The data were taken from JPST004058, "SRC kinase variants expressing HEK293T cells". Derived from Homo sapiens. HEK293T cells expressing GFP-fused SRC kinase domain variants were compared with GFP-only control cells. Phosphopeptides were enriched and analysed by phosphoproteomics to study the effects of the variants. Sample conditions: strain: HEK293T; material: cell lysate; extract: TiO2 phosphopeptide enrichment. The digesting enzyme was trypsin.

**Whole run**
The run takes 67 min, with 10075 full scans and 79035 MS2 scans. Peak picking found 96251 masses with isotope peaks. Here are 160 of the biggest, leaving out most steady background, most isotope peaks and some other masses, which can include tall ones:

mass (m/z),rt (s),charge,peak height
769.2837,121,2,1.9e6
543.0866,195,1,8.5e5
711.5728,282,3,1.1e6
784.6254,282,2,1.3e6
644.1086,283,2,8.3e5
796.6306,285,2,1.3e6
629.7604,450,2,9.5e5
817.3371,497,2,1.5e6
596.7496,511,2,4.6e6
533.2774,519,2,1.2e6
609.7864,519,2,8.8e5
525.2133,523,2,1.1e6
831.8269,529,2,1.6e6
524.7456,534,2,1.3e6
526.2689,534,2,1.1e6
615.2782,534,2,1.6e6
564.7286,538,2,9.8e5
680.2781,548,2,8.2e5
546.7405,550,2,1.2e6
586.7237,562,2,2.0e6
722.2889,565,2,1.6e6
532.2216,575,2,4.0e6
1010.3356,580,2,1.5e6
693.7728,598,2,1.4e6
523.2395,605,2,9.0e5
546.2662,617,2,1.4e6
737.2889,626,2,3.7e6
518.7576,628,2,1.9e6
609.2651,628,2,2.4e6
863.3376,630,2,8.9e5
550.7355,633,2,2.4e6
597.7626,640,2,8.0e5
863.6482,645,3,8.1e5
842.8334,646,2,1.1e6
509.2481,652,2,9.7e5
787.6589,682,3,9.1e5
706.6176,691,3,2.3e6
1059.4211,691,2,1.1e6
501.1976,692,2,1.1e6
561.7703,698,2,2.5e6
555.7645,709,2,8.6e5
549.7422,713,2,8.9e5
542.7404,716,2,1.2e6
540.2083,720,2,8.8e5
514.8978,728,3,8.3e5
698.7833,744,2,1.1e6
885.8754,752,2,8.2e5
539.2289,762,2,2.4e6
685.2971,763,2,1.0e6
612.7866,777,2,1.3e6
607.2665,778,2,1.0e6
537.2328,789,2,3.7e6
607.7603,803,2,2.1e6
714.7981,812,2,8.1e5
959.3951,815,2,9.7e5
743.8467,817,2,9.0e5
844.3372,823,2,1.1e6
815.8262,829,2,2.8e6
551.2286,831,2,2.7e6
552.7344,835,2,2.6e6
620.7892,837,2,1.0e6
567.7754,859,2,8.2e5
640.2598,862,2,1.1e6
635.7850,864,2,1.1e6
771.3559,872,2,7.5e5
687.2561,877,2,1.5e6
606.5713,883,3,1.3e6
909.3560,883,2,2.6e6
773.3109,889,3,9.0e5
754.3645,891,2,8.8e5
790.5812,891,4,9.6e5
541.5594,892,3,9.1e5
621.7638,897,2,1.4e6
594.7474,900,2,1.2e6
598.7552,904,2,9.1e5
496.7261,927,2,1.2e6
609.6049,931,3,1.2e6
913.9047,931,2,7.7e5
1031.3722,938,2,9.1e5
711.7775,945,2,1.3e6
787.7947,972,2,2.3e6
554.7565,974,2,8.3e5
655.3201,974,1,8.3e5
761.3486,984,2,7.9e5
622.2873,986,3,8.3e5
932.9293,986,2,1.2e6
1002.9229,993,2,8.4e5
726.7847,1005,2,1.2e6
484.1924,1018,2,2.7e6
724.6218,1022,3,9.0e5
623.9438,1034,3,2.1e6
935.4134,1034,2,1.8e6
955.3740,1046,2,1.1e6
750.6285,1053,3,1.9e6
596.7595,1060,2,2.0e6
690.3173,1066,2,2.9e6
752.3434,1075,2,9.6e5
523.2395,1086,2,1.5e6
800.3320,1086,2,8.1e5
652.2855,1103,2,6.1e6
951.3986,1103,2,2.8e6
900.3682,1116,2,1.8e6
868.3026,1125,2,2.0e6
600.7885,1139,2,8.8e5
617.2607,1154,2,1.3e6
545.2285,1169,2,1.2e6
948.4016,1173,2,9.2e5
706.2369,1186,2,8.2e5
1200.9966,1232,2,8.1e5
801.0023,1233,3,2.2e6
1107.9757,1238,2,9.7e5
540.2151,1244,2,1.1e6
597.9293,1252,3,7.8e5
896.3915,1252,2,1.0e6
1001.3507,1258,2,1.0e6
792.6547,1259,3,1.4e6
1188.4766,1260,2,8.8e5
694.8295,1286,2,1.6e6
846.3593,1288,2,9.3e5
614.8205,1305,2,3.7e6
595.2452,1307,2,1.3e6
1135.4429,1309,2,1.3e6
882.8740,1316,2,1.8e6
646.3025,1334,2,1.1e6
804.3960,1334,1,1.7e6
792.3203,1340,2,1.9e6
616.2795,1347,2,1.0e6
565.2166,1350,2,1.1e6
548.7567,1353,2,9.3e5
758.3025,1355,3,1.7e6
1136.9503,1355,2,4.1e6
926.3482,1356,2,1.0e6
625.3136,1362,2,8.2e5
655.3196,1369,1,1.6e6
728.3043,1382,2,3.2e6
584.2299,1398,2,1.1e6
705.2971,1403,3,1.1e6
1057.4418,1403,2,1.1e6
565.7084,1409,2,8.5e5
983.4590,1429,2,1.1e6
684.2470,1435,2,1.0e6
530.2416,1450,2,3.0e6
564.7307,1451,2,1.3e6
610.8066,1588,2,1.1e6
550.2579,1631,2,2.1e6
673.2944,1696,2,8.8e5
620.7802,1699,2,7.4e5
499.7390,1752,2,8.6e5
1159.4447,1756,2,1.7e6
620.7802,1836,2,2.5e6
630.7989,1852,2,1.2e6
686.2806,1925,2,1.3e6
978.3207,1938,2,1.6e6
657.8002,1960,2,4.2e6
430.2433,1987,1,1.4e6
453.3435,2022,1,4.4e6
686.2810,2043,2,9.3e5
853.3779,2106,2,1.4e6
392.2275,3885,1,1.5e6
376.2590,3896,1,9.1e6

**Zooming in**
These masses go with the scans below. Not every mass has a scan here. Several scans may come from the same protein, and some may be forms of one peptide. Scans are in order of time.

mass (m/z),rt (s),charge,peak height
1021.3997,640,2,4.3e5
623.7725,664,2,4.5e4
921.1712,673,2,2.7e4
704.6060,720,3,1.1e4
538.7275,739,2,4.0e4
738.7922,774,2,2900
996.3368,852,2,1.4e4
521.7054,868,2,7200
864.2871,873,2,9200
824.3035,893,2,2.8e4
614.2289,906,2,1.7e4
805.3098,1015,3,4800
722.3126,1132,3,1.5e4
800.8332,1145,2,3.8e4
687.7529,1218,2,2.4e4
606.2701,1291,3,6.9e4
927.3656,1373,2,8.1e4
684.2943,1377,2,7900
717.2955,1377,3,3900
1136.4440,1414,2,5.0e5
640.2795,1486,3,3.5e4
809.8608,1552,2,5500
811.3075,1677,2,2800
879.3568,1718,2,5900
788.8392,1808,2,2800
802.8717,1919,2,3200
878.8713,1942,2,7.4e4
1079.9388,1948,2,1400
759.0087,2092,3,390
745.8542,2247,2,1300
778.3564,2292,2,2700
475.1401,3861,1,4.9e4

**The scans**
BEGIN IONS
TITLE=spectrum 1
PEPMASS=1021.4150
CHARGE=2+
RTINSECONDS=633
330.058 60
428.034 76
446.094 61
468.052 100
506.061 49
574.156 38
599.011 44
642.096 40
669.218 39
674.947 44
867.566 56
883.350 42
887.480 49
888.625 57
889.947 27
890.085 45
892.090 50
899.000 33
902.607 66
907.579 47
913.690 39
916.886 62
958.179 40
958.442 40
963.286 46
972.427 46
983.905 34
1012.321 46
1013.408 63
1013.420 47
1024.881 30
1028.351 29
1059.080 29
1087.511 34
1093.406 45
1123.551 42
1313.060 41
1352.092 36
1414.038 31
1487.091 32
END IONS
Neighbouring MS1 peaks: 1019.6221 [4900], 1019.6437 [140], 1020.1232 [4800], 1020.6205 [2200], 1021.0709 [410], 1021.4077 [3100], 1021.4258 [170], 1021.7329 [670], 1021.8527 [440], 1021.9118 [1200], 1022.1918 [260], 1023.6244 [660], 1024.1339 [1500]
Identified fragments: 958.44 y_8, 669.22 b_6, 972.43 prec-H3PO4++
Top hit: T[Phospho]ESSPSEASQHSM[Oxidation]QSPQK, probability 30%; alternatively TESS[Phospho]PSEASQHSM[Oxidation]QSPQK, probability 10%; alternatively TES[Phospho]SPSEASQHSM[Oxidation]QSPQK, probability 10%; alternatively TESSPSEAS[Phospho]QHSM[Oxidation]QSPQK, probability 5%
Too few site-determining ions to place the modification firmly.

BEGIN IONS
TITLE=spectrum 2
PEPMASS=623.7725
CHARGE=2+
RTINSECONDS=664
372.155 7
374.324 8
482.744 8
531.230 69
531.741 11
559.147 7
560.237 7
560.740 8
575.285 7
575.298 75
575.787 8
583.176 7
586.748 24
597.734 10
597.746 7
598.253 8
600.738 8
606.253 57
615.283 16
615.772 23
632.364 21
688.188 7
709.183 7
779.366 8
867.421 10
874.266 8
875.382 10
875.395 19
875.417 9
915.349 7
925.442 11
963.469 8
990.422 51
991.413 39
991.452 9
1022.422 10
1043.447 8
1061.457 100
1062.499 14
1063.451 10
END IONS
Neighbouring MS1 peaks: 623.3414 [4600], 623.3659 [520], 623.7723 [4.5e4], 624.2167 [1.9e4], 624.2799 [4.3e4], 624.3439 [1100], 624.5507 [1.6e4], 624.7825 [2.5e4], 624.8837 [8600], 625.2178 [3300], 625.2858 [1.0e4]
Identified fragments: 632.36 y_5, 875.40 y_6 +Y[Phospho], 990.42 y_7 +D, 1061.46 y_8 +A, 531.23 y_8++, 372.16 b_4, 1043.45 y_8-H2O, 586.75 y_9-NH3++, 559.15 int ADY[Phospho]E
Top hit: GQADY[Phospho]EEVKK, probability 90%

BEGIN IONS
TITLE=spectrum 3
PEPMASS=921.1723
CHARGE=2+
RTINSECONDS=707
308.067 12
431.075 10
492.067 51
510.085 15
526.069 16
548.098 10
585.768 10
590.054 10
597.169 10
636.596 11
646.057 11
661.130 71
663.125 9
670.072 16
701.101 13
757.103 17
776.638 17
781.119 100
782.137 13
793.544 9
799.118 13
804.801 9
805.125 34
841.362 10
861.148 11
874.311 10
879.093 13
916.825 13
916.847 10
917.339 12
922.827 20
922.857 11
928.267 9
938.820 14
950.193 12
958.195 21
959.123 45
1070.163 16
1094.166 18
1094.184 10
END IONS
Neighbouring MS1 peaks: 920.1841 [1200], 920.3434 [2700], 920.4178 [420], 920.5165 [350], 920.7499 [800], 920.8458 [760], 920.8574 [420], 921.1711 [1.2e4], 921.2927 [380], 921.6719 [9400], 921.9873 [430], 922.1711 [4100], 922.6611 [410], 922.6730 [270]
Identified fragments: no ion series assigned
Top hit: not identified

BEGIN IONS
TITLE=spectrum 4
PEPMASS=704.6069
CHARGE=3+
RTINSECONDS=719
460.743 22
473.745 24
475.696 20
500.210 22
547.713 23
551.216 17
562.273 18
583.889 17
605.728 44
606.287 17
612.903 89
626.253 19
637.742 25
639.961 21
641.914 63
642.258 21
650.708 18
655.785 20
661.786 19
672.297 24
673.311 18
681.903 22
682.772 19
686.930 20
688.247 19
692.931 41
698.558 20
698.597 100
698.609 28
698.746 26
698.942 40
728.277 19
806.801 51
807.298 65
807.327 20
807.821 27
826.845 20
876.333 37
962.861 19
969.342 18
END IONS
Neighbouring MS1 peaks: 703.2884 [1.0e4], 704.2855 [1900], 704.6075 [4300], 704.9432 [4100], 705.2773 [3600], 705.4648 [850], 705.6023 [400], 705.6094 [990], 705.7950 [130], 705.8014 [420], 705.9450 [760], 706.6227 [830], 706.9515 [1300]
Identified fragments: 475.70 y_7++, 605.73 y_9++ +ME, 806.80 y_13++, 612.90 y_15+++ +SH, 641.91 y_16+++ +S, 500.21 b_5, 969.34 b_17++, 698.60 prec-H2O+++, 698.94 prec-NH3+++, 807.30 y_13++ isotope
Top hit: STSSHGTDEMESSSY[Phospho]RDR, probability 55%

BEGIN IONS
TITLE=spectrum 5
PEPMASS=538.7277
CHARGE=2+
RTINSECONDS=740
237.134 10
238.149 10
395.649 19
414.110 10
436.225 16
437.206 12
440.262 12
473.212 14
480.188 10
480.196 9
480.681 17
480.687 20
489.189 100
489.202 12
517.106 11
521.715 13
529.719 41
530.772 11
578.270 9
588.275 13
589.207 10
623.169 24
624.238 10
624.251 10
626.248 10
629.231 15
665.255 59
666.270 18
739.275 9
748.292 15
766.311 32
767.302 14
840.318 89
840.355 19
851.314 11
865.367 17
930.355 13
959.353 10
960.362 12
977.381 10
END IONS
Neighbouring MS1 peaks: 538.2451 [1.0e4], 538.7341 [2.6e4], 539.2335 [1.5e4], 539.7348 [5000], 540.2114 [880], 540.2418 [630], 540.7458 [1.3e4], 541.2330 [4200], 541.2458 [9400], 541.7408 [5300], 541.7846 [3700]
Identified fragments: 624.24 y_4, 739.28 y_5 +D, 840.32 y_6 +T, 977.38 y_7 +H, 489.19 y_7++, 237.13 b_2 +VH, 930.36 b_7, 959.35 y_7-H2O, 960.36 y_7-NH3, 480.19 y_7-H2O++, 480.68 y_7-NH3++, 529.72 prec-H2O++
Top hit: VHTDYY[Phospho]AK, probability 60%; alternatively VHTDY[Phospho]YAK, probability 40%
Too few site-determining ions to place the modification firmly.

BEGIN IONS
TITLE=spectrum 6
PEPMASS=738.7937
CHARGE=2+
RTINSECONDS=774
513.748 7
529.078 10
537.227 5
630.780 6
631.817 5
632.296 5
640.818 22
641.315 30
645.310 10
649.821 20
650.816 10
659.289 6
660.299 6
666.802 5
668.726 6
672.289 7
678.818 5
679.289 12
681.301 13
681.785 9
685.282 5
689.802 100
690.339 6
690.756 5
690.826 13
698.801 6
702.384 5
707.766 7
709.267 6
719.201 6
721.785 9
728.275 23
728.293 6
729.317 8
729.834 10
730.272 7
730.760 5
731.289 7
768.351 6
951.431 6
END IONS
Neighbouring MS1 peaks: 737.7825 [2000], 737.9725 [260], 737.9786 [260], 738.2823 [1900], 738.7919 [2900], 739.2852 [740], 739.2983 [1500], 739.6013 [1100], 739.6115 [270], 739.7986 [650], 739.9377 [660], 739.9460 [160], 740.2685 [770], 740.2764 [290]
Identified fragments: 689.80 prec-H3PO4++, 730.27 prec-NH3++
Top hit: S[Phospho]RSTTAHS[Phospho]WQR, probability 30%; alternatively SRS[Phospho]TTAHS[Phospho]WQR, probability 10%
Too few site-determining ions to place the modification firmly.

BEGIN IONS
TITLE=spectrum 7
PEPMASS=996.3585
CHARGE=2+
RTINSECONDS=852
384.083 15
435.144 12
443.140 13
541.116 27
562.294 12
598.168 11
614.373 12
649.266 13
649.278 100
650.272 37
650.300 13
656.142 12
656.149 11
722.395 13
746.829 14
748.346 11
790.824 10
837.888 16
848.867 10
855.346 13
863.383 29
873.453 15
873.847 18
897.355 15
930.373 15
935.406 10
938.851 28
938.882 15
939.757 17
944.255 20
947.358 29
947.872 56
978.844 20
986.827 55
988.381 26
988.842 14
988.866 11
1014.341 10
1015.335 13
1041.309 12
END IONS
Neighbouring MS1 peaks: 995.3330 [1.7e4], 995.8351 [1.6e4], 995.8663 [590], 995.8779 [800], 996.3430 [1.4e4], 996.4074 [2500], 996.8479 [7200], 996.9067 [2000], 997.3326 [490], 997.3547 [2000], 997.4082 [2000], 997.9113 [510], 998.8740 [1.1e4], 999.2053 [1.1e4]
Identified fragments: 649.27 y_5, 944.26 b_8, 947.36 prec-H3PO4++
Top hit: ASC[Carbamidomethyl]AEET[Phospho]DGGVEGEEEDK, probability 45%; alternatively AS[Phospho]C[Carbamidomethyl]AEETDGGVEGEEEDK, probability 15%
Too few site-determining ions to place the modification firmly.

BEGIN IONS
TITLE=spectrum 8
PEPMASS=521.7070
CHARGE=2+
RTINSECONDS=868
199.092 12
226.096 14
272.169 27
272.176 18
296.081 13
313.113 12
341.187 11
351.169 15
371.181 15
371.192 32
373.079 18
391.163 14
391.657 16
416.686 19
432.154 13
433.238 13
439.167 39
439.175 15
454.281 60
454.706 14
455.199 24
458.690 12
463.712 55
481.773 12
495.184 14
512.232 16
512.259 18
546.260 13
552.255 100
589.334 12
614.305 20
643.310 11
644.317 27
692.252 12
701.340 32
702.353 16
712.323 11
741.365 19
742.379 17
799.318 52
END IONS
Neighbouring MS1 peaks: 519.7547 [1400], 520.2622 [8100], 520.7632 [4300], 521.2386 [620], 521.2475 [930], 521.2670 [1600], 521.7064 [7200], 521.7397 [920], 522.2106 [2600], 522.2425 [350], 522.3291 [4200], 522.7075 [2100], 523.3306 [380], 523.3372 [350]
Identified fragments: 272.17 y_2 +PR, 439.17 y_3 +S[Phospho], 552.26 y_4 +L, 799.32 y_6 +SC[Carbamidomethyl], 341.19 y_3-H3PO4, 454.28 y_4-H3PO4, 614.31 y_5-H3PO4, 701.34 y_6-H3PO4, 351.17 y_6-H3PO4++, 391.16 y_6-H2O++, 313.11 b_3-H2O
Top hit: ENSC[Carbamidomethyl]LS[Phospho]PR, probability 99%

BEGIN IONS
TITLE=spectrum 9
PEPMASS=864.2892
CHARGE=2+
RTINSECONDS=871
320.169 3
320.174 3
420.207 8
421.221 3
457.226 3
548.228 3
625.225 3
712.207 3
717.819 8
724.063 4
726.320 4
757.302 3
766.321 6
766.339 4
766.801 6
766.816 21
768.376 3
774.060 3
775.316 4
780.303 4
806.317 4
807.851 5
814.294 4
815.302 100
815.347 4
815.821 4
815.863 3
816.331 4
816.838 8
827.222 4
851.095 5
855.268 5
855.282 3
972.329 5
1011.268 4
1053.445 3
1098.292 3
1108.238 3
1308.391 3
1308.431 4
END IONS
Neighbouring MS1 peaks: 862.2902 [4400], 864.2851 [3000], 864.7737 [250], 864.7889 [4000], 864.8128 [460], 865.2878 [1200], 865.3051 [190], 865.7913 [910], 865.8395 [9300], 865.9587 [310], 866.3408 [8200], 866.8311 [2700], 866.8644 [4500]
Identified fragments: no ion series assigned
Top hit: no peptide assigned

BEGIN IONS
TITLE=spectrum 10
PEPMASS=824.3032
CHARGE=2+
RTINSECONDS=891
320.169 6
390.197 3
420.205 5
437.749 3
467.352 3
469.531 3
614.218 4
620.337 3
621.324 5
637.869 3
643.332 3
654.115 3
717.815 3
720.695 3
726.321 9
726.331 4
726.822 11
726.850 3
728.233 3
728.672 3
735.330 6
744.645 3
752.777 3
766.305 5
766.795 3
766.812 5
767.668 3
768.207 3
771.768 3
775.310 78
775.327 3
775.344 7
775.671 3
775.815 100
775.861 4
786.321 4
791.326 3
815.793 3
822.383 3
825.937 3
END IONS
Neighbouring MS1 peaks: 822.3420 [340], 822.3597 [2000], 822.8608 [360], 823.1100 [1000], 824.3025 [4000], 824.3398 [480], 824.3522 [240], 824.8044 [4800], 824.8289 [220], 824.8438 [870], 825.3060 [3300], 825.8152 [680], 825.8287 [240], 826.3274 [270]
Identified fragments: 420.21 y_4, 620.34 y_6 +SI, 822.38 y_8 +SD, 728.23 b_6-H3PO4, 775.31 prec-H3PO4++, 815.79 prec-NH3++
Top hit: RY[Phospho]SGS[Phospho]DSDSISEGK, probability 25%; alternatively RYS[Phospho]GS[Phospho]DSDSISEGK, probability 20%; alternatively RY[Phospho]S[Phospho]GSDSDSISEGK, probability 10%
Too few site-determining ions to place the modification firmly.

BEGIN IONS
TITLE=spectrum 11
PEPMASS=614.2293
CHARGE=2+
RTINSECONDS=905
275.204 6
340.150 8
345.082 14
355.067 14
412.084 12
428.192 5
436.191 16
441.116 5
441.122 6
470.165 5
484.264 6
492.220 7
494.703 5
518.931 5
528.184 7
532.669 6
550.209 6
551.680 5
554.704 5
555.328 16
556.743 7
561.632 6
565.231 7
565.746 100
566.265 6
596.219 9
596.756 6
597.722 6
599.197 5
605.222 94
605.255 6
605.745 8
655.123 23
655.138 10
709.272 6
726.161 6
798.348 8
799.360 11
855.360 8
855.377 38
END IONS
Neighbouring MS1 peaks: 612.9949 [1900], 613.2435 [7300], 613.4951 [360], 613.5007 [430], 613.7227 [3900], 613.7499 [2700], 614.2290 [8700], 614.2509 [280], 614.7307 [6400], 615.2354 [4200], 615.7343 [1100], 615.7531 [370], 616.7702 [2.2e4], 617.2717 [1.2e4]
Identified fragments: 555.33 y_5, 798.35 y_6 +Y[Phospho], 855.38 y_7 +G, 428.19 y_7++, 355.07 b_2-H2O, 412.08 b_3-H2O, 655.12 b_4-H2O, 726.16 b_5-H2O, 345.08 a_2, 565.23 prec-H3PO4++, 605.22 prec-H2O++
Top hit: EY[Phospho]GY[Phospho]ASLHK, probability 90%

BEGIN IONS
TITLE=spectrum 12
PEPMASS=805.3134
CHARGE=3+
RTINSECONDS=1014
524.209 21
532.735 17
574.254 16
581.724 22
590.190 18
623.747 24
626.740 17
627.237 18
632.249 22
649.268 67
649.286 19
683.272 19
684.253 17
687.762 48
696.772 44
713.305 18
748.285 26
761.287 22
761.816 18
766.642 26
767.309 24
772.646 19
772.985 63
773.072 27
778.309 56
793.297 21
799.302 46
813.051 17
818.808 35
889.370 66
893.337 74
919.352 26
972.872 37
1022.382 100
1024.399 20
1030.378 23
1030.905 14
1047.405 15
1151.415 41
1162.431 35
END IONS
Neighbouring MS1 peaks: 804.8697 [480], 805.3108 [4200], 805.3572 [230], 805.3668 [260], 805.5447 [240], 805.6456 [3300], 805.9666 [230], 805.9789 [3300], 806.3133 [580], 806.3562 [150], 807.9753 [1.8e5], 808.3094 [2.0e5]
Identified fragments: 649.27 y_5, 893.34 y_7 +ED, 1022.38 y_8 +E, 1151.42 y_9 +E, 632.25 y_5-NH3, 799.30 prec-H2O+++
Top hit: ASC[Carbamidomethyl]AEETDGGVEGEEEDKEEED, probability 60%

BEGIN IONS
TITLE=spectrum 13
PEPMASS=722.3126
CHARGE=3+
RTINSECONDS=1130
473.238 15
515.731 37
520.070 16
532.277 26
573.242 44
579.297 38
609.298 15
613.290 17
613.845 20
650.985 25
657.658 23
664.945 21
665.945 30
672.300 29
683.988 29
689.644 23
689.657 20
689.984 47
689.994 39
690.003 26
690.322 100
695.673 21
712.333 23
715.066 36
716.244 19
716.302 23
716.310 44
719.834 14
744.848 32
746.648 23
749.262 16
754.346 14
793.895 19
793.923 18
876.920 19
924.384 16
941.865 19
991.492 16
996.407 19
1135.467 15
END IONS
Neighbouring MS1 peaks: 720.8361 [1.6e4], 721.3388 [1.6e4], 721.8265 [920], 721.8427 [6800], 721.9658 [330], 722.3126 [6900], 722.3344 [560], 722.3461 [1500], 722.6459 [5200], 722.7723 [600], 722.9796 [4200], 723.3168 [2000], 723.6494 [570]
Identified fragments: 579.30 y_5, 515.73 y_8++ +QRS[Phospho], 573.24 y_9++ +D, 876.92 y_15++, 1135.47 b_11, 712.33 b_8-H3PO4, 744.85 b_14-H3PO4++, 689.66 prec-H3PO4+++, 716.31 prec-H2O+++, 689.99 prec-H3PO4+++ isotope
Top hit: AS[Phospho]SSGPRSPLDQRS[Phospho]PYGSR, probability 30%; alternatively ASSS[Phospho]GPRSPLDQRS[Phospho]PYGSR, probability 25%; alternatively ASS[Phospho]SGPRSPLDQRS[Phospho]PYGSR, probability 20%; alternatively ASSSGPRS[Phospho]PLDQRS[Phospho]PYGSR, probability 10%
Too few site-determining ions to place the modification firmly.

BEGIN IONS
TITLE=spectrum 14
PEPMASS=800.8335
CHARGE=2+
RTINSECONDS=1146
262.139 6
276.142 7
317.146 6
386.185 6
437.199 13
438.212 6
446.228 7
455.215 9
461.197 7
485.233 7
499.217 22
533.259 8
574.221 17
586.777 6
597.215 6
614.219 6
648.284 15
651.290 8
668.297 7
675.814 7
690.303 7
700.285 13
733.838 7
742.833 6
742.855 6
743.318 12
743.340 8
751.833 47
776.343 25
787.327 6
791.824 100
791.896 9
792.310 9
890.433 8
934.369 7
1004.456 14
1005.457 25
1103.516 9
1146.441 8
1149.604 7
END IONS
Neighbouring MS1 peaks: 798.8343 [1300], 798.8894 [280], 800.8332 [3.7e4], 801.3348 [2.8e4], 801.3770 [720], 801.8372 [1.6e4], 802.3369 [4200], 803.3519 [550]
Identified fragments: 533.26 y_4, 648.28 y_5 +D, 776.34 y_6 +Q, 1004.46 y_8 +DI, 1103.52 y_9 +V, 700.29 y_11++ +ES[Phospho], 586.78 y_10-H3PO4++, 499.22 b_5-H3PO4, 751.83 prec-H3PO4++, 791.82 prec-H2O++, 792.31 prec-NH3++, 485.23 int IQDQ
Top hit: SNES[Phospho]VDIQDQEEK, probability 85%

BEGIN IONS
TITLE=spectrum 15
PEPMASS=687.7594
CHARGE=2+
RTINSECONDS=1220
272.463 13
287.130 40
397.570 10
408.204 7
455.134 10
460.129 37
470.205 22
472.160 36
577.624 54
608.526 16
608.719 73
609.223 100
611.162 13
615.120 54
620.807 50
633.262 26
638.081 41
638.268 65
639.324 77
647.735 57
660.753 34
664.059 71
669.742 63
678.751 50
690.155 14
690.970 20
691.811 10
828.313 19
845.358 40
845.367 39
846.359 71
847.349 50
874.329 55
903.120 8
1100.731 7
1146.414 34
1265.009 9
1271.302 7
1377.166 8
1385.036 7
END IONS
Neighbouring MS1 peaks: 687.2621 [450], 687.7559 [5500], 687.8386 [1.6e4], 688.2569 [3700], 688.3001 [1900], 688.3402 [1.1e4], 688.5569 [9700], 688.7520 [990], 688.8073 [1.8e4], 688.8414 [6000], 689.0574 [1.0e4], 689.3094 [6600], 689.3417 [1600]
Identified fragments: 470.21 y_3 +YC[Carbamidomethyl]K, 633.26 y_4 +Y, 845.36 y_6 +PD, 608.72 y_9++ +AGY[Phospho], 287.13 b_4, 828.31 y_6-NH3, 678.75 prec-H2O++, 609.22 y_9++ isotope
Top hit: SAAGY[Phospho]PDYYC[Carbamidomethyl]K, probability 90%; alternatively S[Phospho]AAGYPDYYC[Carbamidomethyl]K, probability 5%
Too few site-determining ions to place the modification firmly.

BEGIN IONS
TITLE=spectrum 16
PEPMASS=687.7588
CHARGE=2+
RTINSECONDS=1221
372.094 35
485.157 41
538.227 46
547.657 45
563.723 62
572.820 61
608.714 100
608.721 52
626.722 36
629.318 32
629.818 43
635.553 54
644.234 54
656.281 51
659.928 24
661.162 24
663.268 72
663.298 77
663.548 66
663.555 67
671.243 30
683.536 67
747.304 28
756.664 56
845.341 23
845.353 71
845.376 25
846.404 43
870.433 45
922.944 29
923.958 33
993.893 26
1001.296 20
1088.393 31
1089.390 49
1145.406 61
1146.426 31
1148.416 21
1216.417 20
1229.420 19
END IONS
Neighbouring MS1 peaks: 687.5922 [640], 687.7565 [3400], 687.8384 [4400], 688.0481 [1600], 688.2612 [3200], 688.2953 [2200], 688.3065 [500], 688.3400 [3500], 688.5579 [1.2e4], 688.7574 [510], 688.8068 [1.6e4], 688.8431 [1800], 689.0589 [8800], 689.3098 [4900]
Identified fragments: 845.35 y_6, 1088.39 y_7 +Y[Phospho], 1145.41 y_8 +G, 1216.42 y_9 +A, 608.72 y_9++, 644.23 y_10++ +A
Top hit: SAAGY[Phospho]PDYYC[Carbamidomethyl]K, probability 70%; alternatively SAAGYPDY[Phospho]YC[Carbamidomethyl]K, probability 20%; alternatively SAAGYPDYY[Phospho]C[Carbamidomethyl]K, probability 5%
Too few site-determining ions to place the modification firmly.

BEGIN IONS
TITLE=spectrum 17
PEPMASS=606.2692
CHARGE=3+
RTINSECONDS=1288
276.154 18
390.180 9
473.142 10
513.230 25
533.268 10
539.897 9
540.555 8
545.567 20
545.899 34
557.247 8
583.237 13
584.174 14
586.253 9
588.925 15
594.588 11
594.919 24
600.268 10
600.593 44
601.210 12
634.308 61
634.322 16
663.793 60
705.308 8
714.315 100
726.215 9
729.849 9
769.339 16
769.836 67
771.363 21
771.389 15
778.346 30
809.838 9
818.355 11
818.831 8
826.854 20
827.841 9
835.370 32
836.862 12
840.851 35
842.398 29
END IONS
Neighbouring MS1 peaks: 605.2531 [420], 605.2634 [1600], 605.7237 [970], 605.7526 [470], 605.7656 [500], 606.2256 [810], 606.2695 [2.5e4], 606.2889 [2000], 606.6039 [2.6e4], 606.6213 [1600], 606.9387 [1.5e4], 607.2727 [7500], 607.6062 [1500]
Identified fragments: 276.15 y_2 +EK, 634.31 y_6, 771.36 y_7 +H, 842.40 y_8 +A, 663.79 y_11++ +Y[Phospho]QL, 714.32 y_12++ +T, 778.35 y_13++ +Q, 835.37 y_14++ +N, 557.25 y_14+++, 390.18 b_3 +FNQ, 533.27 y_10-H2O++, 705.31 y_12-H2O++, 769.34 y_13-H2O++, 769.84 y_13-NH3++, 826.85 b_14-H2O++, 600.27 prec-H2O+++, 600.59 prec-NH3+++, 473.14 int QTY[Phospho]
Top hit: FNQTY[Phospho]QLAHGTAEEK, probability 99%

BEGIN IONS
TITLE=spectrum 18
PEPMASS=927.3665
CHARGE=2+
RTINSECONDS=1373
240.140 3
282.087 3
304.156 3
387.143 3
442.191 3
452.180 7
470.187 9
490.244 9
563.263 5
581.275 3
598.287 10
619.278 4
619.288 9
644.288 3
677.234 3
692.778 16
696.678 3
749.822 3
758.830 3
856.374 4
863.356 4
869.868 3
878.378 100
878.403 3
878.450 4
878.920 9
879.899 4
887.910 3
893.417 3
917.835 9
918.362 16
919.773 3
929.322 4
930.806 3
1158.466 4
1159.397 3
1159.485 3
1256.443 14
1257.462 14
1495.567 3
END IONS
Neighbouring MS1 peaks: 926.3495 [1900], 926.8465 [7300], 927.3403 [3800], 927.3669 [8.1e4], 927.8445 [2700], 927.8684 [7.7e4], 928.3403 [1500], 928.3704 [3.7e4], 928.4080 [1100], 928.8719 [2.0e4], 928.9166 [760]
Identified fragments: 304.16 y_2 +ER, 490.24 y_3 +W, 619.29 y_4 +E, 863.36 y_6 +ED, 1159.40 y_8 +ES[Phospho], 1256.44 y_9 +P, 692.78 y_10++ +K, 470.19 b_4, 598.29 b_5 +K, 1158.47 y_9-H3PO4, 1495.57 y_11-H2O, 758.83 y_12-H3PO4++, 452.18 b_4-H2O, 893.42 b_8-H3PO4, 878.38 prec-H3PO4++, 918.36 prec-H2O++
Top hit: [Gln->pyro-Glu]-QQTEKPES[Phospho]EDEWER, probability 99%

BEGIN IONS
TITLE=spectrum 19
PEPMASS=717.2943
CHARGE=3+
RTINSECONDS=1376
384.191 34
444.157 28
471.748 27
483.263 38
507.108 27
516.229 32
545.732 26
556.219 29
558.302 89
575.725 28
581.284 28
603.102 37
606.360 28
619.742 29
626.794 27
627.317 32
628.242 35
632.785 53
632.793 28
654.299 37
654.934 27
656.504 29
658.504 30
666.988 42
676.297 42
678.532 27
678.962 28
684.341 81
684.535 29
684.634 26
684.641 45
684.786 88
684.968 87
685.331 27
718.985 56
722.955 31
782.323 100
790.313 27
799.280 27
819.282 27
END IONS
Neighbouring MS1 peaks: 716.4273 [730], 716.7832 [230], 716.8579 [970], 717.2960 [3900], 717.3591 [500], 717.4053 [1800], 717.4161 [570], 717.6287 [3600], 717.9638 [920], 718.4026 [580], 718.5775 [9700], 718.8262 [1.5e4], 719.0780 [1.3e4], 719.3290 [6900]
Identified fragments: 558.30 y_5, 782.32 y_7 +GS[Phospho], 632.79 y_13++, 676.30 y_14++ +S, 799.28 b_6, 556.22 b_10++, 628.24 b_12++ +GS, 684.79 b_13++ +L, 627.32 y_6-H3PO4, 684.34 y_7-H3PO4, 575.73 b_11-H2O++, 684.63 prec-H3PO4+++
Top hit: S[Phospho]C[Carbamidomethyl]SIDRSPGAGSLGS[Phospho]PASQR, probability 70%; alternatively SC[Carbamidomethyl]S[Phospho]IDRSPGAGSLGS[Phospho]PASQR, probability 15%
Too few site-determining ions to place the modification firmly.

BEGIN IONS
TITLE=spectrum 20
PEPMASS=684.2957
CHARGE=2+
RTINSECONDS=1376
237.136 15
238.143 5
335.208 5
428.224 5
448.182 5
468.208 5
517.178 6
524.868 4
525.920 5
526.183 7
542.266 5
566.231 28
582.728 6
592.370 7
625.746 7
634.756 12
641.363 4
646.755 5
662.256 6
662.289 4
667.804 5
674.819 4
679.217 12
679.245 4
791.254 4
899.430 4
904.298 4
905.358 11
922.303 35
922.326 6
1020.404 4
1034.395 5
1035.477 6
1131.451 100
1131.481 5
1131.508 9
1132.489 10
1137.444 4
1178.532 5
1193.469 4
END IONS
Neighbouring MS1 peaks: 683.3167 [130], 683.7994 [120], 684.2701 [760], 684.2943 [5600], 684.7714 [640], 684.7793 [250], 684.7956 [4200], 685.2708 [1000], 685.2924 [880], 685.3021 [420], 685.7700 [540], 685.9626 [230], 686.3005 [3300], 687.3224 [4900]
Identified fragments: 905.36 y_6, 1034.40 y_7 +E, 1131.45 y_8 +P, 566.23 y_8++, 634.76 y_9++ +H, 237.14 b_2 +VH, 1193.47 b_9, 625.75 y_9-H2O++
Top hit: VHPETY[Phospho]EWAR, probability 99%

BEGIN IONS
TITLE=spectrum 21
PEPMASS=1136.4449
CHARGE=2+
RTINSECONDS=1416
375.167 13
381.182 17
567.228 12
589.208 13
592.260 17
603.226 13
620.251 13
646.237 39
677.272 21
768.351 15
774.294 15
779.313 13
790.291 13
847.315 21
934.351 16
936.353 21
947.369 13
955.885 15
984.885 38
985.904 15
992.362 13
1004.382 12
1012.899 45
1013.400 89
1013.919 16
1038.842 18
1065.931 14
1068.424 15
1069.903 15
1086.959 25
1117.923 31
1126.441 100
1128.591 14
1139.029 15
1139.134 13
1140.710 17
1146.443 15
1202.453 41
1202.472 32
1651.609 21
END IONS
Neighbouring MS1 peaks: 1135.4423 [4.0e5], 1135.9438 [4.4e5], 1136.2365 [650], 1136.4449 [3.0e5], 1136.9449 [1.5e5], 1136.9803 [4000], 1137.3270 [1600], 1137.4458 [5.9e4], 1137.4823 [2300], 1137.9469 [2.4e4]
Identified fragments: 936.35 b_8, 774.29 y_6-H2O, 847.32 b_7-H2O
Top hit: C[Carbamidomethyl]S[Phospho]PPETLASTPDSGYSIDS[Phospho]K, probability 5%; alternatively C[Carbamidomethyl]SPPET[Phospho]LASTPDSGYSIDS[Phospho]K, probability 5%; alternatively C[Carbamidomethyl]S[Phospho]PPETLAST[Phospho]PDSGYSIDSK, probability 5%; alternatively C[Carbamidomethyl]S[Phospho]PPETLASTPDSGYS[Phospho]IDSK, probability 5%
Too few site-determining ions to place the modification firmly.

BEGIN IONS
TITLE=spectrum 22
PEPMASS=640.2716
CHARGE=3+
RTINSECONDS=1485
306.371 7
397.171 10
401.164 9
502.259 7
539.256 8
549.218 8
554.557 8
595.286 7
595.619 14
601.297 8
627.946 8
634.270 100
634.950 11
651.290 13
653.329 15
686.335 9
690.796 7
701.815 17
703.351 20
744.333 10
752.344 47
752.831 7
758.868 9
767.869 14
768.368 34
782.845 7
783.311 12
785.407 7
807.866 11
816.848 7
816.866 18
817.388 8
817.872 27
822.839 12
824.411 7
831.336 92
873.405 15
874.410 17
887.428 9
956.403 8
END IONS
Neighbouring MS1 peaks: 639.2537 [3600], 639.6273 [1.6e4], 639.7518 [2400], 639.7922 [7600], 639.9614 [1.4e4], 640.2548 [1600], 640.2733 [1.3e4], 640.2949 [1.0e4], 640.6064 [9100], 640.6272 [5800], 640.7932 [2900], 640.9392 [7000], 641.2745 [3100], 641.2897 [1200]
Identified fragments: 831.34 y_12++, 554.56 y_12+++, 549.22 b_9-NH3++, 634.27 prec-H2O+++
Top hit: EKPSQGIY[Phospho]MVY[Phospho]C[Carbamidomethyl]RK, probability 55%

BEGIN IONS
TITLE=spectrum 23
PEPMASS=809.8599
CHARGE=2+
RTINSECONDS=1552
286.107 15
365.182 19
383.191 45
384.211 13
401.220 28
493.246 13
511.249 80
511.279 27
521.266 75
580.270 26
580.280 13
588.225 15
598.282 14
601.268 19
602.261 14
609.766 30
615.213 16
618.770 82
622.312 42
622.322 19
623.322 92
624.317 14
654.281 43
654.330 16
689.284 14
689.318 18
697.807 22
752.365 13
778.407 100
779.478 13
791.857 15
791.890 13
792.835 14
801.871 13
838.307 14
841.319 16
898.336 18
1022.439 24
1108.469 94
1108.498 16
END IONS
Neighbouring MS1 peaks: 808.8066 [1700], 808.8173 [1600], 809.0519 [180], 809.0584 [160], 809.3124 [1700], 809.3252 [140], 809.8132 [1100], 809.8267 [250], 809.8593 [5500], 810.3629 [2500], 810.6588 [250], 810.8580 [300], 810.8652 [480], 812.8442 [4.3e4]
Identified fragments: 521.27 y_5, 622.31 y_6 +T, 778.41 y_8 +GV, 1108.47 y_10 +SY[Phospho], 618.77 y_11++ +Q, 654.28 y_12++ +A, 697.81 y_13++ +S, 383.19 b_4, 511.25 b_5 +Q, 598.28 b_6 +S, 841.32 b_7 +Y[Phospho], 898.34 b_8 +G, 609.77 y_11-H2O++, 689.28 y_13-NH3++, 365.18 b_4-H2O, 493.25 b_5-H2O, 580.27 b_6-H2O
Top hit: [Gln->pyro-Glu]-QLSAQSY[Phospho]GVTSSTAR, probability 99%

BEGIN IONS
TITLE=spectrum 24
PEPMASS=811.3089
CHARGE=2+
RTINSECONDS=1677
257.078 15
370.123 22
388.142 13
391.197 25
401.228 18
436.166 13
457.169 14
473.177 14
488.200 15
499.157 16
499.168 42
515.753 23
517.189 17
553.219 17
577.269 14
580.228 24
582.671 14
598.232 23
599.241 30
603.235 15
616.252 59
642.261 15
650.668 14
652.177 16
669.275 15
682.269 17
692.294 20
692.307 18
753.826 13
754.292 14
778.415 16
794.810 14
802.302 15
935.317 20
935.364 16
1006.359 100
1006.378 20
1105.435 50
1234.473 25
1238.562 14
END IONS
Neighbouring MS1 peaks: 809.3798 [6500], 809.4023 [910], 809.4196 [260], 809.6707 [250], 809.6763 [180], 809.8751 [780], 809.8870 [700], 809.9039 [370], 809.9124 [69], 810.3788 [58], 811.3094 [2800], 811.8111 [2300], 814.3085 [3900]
Identified fragments: 391.20 y_3 +SER, 577.27 y_4 +W, 692.29 y_5 +D, 935.32 y_6 +Y[Phospho], 1006.36 y_7 +A, 1105.44 y_8 +V, 553.22 y_8++, 1234.47 y_9 +E, 682.27 y_10++ +E, 388.14 b_3 +EEE, 616.25 b_5 +EV, 370.12 b_3-H2O, 499.17 b_4-H2O, 598.23 b_5-H2O, 669.28 b_6-H2O, 802.30 prec-H2O++
Top hit: EEEEVAY[Phospho]DWSER, probability 99%

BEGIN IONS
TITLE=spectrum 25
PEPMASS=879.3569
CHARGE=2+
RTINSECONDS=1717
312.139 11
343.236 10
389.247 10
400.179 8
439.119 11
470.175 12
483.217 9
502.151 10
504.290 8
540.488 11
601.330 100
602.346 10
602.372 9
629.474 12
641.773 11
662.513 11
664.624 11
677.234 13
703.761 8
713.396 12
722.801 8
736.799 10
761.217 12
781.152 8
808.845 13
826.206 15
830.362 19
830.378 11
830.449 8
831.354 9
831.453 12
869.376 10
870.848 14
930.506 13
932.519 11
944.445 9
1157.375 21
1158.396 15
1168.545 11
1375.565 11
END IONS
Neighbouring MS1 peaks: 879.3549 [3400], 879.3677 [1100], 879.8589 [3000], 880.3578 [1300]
Identified fragments: 389.25 y_3 +TLR, 601.33 y_5 +PD, 930.51 y_8 +TLD, 1375.57 y_11 +DSY[Phospho], 1157.38 b_9, 722.80 y_12-H3PO4++, 400.18 b_4-H3PO4, 830.36 prec-H3PO4++, 870.85 prec-NH3++
Top hit: SKS[Phospho]DSY[Phospho]TLDPDTLR, probability 45%; alternatively S[Phospho]KSDSY[Phospho]TLDPDTLR, probability 15%; alternatively SKSDS[Phospho]Y[Phospho]TLDPDTLR, probability 10%
Too few site-determining ions to place the modification firmly.

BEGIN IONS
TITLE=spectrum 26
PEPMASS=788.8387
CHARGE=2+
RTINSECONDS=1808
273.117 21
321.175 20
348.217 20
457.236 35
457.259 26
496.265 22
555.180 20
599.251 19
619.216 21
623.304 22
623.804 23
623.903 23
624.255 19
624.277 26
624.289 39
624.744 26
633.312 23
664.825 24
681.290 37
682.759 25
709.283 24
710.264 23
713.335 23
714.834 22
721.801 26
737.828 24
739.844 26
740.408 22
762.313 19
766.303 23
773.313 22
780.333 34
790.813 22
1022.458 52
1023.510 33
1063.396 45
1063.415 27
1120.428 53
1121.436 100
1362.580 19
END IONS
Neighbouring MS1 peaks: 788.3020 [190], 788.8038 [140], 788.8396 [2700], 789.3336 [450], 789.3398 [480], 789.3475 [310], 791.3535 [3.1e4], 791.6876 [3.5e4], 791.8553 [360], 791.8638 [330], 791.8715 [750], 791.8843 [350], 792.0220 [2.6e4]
Identified fragments: 496.27 y_3 +YWK, 1063.42 y_8, 1120.43 y_9 +G, 624.74 y_10++ +Q, 681.29 y_11++ +L, 457.24 b_4, 1022.46 y_9-H3PO4, 1063.40 b_10-H2O, 739.84 prec-H3PO4++, 780.33 prec-NH3++
Top hit: SQLQGPSSS[Phospho]EYWK, probability 35%; alternatively SQLQGPSS[Phospho]SEYWK, probability 25%; alternatively SQLQGPS[Phospho]SSEYWK, probability 25%
Too few site-determining ions to place the modification firmly.

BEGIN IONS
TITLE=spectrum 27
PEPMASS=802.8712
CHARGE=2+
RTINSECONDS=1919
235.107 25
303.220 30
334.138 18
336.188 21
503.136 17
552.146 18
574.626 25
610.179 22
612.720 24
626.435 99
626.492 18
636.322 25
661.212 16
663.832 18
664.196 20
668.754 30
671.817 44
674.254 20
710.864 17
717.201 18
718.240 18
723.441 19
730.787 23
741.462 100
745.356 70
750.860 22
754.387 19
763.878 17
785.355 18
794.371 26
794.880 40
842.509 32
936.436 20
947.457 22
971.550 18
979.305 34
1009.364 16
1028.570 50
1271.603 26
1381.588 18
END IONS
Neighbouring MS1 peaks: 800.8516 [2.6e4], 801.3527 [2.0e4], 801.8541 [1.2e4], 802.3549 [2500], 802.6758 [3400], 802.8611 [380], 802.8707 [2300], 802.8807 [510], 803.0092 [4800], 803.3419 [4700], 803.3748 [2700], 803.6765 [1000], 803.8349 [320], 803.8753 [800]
Identified fragments: 626.44 y_5, 741.46 y_6 +D, 842.51 y_7 +T, 971.55 y_8 +E, 1028.57 y_9 +G, 1271.60 y_10 +Y[Phospho], 671.82 y_11++ +A, 745.36 y_12++ +F, 334.14 b_3 +DFA, 979.31 b_8, 723.44 y_6-H2O, 235.11 a_2
Top hit: DFAY[Phospho]GETDPLIRK, probability 99%

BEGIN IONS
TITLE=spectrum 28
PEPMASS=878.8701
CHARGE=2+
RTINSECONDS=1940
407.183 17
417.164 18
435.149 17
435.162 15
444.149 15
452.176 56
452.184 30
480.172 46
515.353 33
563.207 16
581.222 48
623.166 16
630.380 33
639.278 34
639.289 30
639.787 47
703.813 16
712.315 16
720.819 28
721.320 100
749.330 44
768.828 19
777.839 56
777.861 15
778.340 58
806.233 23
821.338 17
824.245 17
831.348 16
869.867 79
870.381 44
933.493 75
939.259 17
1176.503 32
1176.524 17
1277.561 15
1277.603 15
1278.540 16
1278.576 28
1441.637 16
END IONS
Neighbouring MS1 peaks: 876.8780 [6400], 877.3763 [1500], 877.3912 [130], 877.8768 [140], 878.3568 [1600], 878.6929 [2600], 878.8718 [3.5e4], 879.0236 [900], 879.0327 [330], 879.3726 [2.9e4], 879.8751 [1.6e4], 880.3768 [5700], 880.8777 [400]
Identified fragments: 515.35 y_5, 630.38 y_6 +D, 933.49 y_9 +DTS, 1176.52 y_10 +Y[Phospho], 1277.56 y_11 +T, 639.29 y_11++, 720.82 y_12++ +Y, 749.33 y_13++ +G, 777.84 y_14++ +G, 480.17 b_5, 581.22 b_6 +T, 824.25 b_7 +Y[Phospho], 939.26 b_8 +D, 712.32 y_12-NH3++, 768.83 y_14-H2O++, 563.21 b_6-H2O, 806.23 b_7-H2O, 452.18 a_5, 869.87 prec-H2O++, 639.79 y_11++ isotope, 778.34 y_14++ isotope
Top hit: SDGGYTY[Phospho]DTSDLAAIK, probability 99%

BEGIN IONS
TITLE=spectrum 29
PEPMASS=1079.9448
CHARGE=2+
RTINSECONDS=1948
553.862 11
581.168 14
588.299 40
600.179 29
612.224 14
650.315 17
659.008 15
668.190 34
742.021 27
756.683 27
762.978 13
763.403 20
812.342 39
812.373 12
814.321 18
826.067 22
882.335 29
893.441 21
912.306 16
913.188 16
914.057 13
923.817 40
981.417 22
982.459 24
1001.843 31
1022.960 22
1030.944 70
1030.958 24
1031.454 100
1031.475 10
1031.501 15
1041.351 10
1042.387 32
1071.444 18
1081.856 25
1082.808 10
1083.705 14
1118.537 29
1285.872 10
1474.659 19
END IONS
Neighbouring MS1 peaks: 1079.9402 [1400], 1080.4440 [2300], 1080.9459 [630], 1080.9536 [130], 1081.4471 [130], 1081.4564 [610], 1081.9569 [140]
Identified fragments: 650.32 y_5, 763.40 y_6 +I, 1118.54 y_9 +PEE, 912.31 b_9, 1041.35 b_10 +E, 812.34 y_13-NH3++, 668.19 b_7-H2O, 814.32 b_9-H3PO4, 1030.96 prec-H3PO4++, 1071.44 prec-NH3++
Top hit: GESSASS[Phospho]PEEPEEITC[Carbamidomethyl]LEK, probability 25%; alternatively GESSAS[Phospho]SPEEPEEITC[Carbamidomethyl]LEK, probability 15%; alternatively GESS[Phospho]ASSPEEPEEITC[Carbamidomethyl]LEK, probability 15%; alternatively GES[Phospho]SASSPEEPEEITC[Carbamidomethyl]LEK, probability 5%
Too few site-determining ions to place the modification firmly.

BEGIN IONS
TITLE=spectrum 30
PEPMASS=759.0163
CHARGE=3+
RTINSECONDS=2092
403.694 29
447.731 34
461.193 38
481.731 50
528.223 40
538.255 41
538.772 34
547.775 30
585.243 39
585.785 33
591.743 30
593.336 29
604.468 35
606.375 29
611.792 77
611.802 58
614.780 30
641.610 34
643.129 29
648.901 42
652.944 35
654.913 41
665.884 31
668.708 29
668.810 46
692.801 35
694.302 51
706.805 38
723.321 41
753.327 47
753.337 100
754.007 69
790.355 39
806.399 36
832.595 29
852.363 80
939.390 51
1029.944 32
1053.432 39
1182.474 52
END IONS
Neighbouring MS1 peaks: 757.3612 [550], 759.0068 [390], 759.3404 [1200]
Identified fragments: 723.32 y_7, 852.36 y_8 +E, 939.39 y_9 +S, 1053.43 y_10 +N, 1182.47 y_11 +E, 591.74 y_11++, 806.40 b_7, 403.69 b_7++, 611.79 b_11++, 668.81 b_12++ +N, 461.19 y_9-H2O++, 481.73 b_9-H2O++, 753.34 prec-NH3+++
Top hit: RAS[Phospho]QGLLSSIENSESDSSEAK, probability 40%; alternatively RASQGLLS[Phospho]SIENSESDSSEAK, probability 30%; alternatively RASQGLLSS[Phospho]IENSESDSSEAK, probability 15%
Too few site-determining ions to place the modification firmly.

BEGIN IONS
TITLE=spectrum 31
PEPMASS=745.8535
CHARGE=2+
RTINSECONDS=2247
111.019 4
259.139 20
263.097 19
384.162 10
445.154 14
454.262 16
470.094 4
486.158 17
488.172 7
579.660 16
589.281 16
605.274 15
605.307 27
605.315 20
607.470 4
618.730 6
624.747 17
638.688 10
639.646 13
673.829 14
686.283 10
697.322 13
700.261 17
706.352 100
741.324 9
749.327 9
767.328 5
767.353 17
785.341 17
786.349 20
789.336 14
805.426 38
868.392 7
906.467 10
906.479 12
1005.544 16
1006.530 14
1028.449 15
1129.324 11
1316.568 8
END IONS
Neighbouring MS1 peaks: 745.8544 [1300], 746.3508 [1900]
Identified fragments: 605.31 y_5, 706.35 y_6 +T, 805.43 y_7 +V, 906.47 y_8 +T, 1005.54 y_9 +V, 486.16 b_3 +IEY[Phospho], 686.28 b_5 +VT, 785.34 b_6 +V, 1316.57 b_11, 767.33 b_6-H2O, 868.39 b_7-H2O
Top hit: IEY[Phospho]VTVTPEGFR, probability 99%

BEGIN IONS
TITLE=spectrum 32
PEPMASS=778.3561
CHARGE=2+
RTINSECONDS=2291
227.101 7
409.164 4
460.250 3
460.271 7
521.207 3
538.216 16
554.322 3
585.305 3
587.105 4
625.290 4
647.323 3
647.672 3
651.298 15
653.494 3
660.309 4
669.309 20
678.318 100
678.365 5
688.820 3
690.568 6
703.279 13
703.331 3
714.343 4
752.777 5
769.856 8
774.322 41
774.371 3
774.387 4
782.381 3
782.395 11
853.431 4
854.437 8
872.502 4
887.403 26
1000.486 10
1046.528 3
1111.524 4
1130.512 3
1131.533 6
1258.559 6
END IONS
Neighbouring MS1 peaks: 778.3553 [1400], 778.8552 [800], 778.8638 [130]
Identified fragments: 460.25 y_4, 703.28 y_5 +Y[Phospho], 774.32 y_6 +A, 887.40 y_7 +L, 1000.49 y_8 +L, 1258.56 y_10 +EE, 678.32 y_11++ +P, 669.31 b_6, 782.40 b_7 +L, 853.43 b_8 +A, 1111.52 y_9-H2O, 409.16 b_4-H2O, 538.22 b_5-H2O, 651.30 b_6-H2O, 227.10 int PE
Top hit: EAPEELLAY[Phospho]EGVR, probability 99%

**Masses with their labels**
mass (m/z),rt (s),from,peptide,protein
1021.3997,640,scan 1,T[Phospho]ESSPSEASQHSM[Oxidation]QSPQK (only a guess),"SCML2, if the peptide is right"
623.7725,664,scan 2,GQADY[Phospho]EEVKK,CUX1
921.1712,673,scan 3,no label,-
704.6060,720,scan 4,STSSHGTDEMESSSY[Phospho]RDR (uncertain),"PHF6, if the peptide is right"
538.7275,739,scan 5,VHTDYY[Phospho]AK (site uncertain),CTDP1
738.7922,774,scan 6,S[Phospho]RSTTAHS[Phospho]WQR (only a guess),"GPATCH8, if the peptide is right"
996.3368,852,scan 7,ASC[Carbamidomethyl]AEET[Phospho]DGGVEGEEEDK (only a guess),"FMR1, if the peptide is right"
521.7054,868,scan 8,ENSC[Carbamidomethyl]LS[Phospho]PR,DOCK4
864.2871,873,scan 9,no label,-
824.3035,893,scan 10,RY[Phospho]SGS[Phospho]DSDSISEGK (only a guess),"CHD1, if the peptide is right"
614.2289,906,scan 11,EY[Phospho]GY[Phospho]ASLHK,CHD1
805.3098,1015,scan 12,ASC[Carbamidomethyl]AEETDGGVEGEEEDKEEED (uncertain),"FMR1, if the peptide is right"
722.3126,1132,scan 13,AS[Phospho]SSGPRSPLDQRS[Phospho]PYGSR (site uncertain),CHD1
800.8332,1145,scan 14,SNES[Phospho]VDIQDQEEK,RIF1
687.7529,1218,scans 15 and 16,SAAGY[Phospho]PDYYC[Carbamidomethyl]K (site uncertain),CHD1
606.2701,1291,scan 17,FNQTY[Phospho]QLAHGTAEEK,TTLL12
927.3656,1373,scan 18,[Gln->pyro-Glu]-QQTEKPES[Phospho]EDEWER,DHX16
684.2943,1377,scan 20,VHPETY[Phospho]EWAR,SUPT6H
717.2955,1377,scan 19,S[Phospho]C[Carbamidomethyl]SIDRSPGAGSLGS[Phospho]PASQR (site uncertain),LIMK1
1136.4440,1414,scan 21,C[Carbamidomethyl]S[Phospho]PPETLASTPDSGYSIDS[Phospho]K (only a guess),"FRYL, if the peptide is right"
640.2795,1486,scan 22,EKPSQGIY[Phospho]MVY[Phospho]C[Carbamidomethyl]RK (uncertain),"PHF6, if the peptide is right"
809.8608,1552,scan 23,[Gln->pyro-Glu]-QLSAQSY[Phospho]GVTSSTAR,NUP153
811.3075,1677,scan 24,EEEEVAY[Phospho]DWSER,DST
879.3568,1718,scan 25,SKS[Phospho]DSY[Phospho]TLDPDTLR (only a guess),"MYCBP2, if the peptide is right"
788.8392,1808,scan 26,SQLQGPSSS[Phospho]EYWK (site uncertain),CUX1
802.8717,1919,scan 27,DFAY[Phospho]GETDPLIRK,TTLL12
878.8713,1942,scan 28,SDGGYTY[Phospho]DTSDLAAIK,RARS1
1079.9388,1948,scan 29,GESSASS[Phospho]PEEPEEITC[Carbamidomethyl]LEK (only a guess),"AKAP12, if the peptide is right"
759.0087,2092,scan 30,RAS[Phospho]QGLLSSIENSESDSSEAK (site uncertain),RIF1
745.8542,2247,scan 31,IEY[Phospho]VTVTPEGFR,SUPT6H
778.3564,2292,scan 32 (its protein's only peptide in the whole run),EAPEELLAY[Phospho]EGVR,TBL3 (rests on one peptide)
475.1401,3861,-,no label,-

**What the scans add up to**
- Scans 2 and 26: 2 peptides of Homeobox protein cut-like 1 (CUX1, P39880). These scans cover residues 347-356 and 868-880 of its 1505 residues.
- Scans 11, 13, 15 and 16: 3 peptides of Chromodomain-helicase-DNA-binding protein 1 (CHD1, O14646). These scans cover residues 402-412, 680-688 and 1670-1688 of its 1710 residues. Scan 10 may belong here too.
- Scans 14 and 30: 2 peptides of Telomere-associated protein RIF1 (RIF1, Q5UIP0). These scans cover residues 1540-1560 and 1576-1588 of its 2472 residues.
- Scans 17 and 27: 2 peptides of Tubulin--tyrosine ligase-like protein 12 (TTLL12, Q14166). These scans cover residues 173-187 and 241-253 of its 644 residues.
- Scans 20 and 31: 2 peptides of Transcription elongation factor SPT6 (SUPT6H, Q7KZ85). These scans cover residues 1058-1067 and 1484-1495 of its 1726 residues.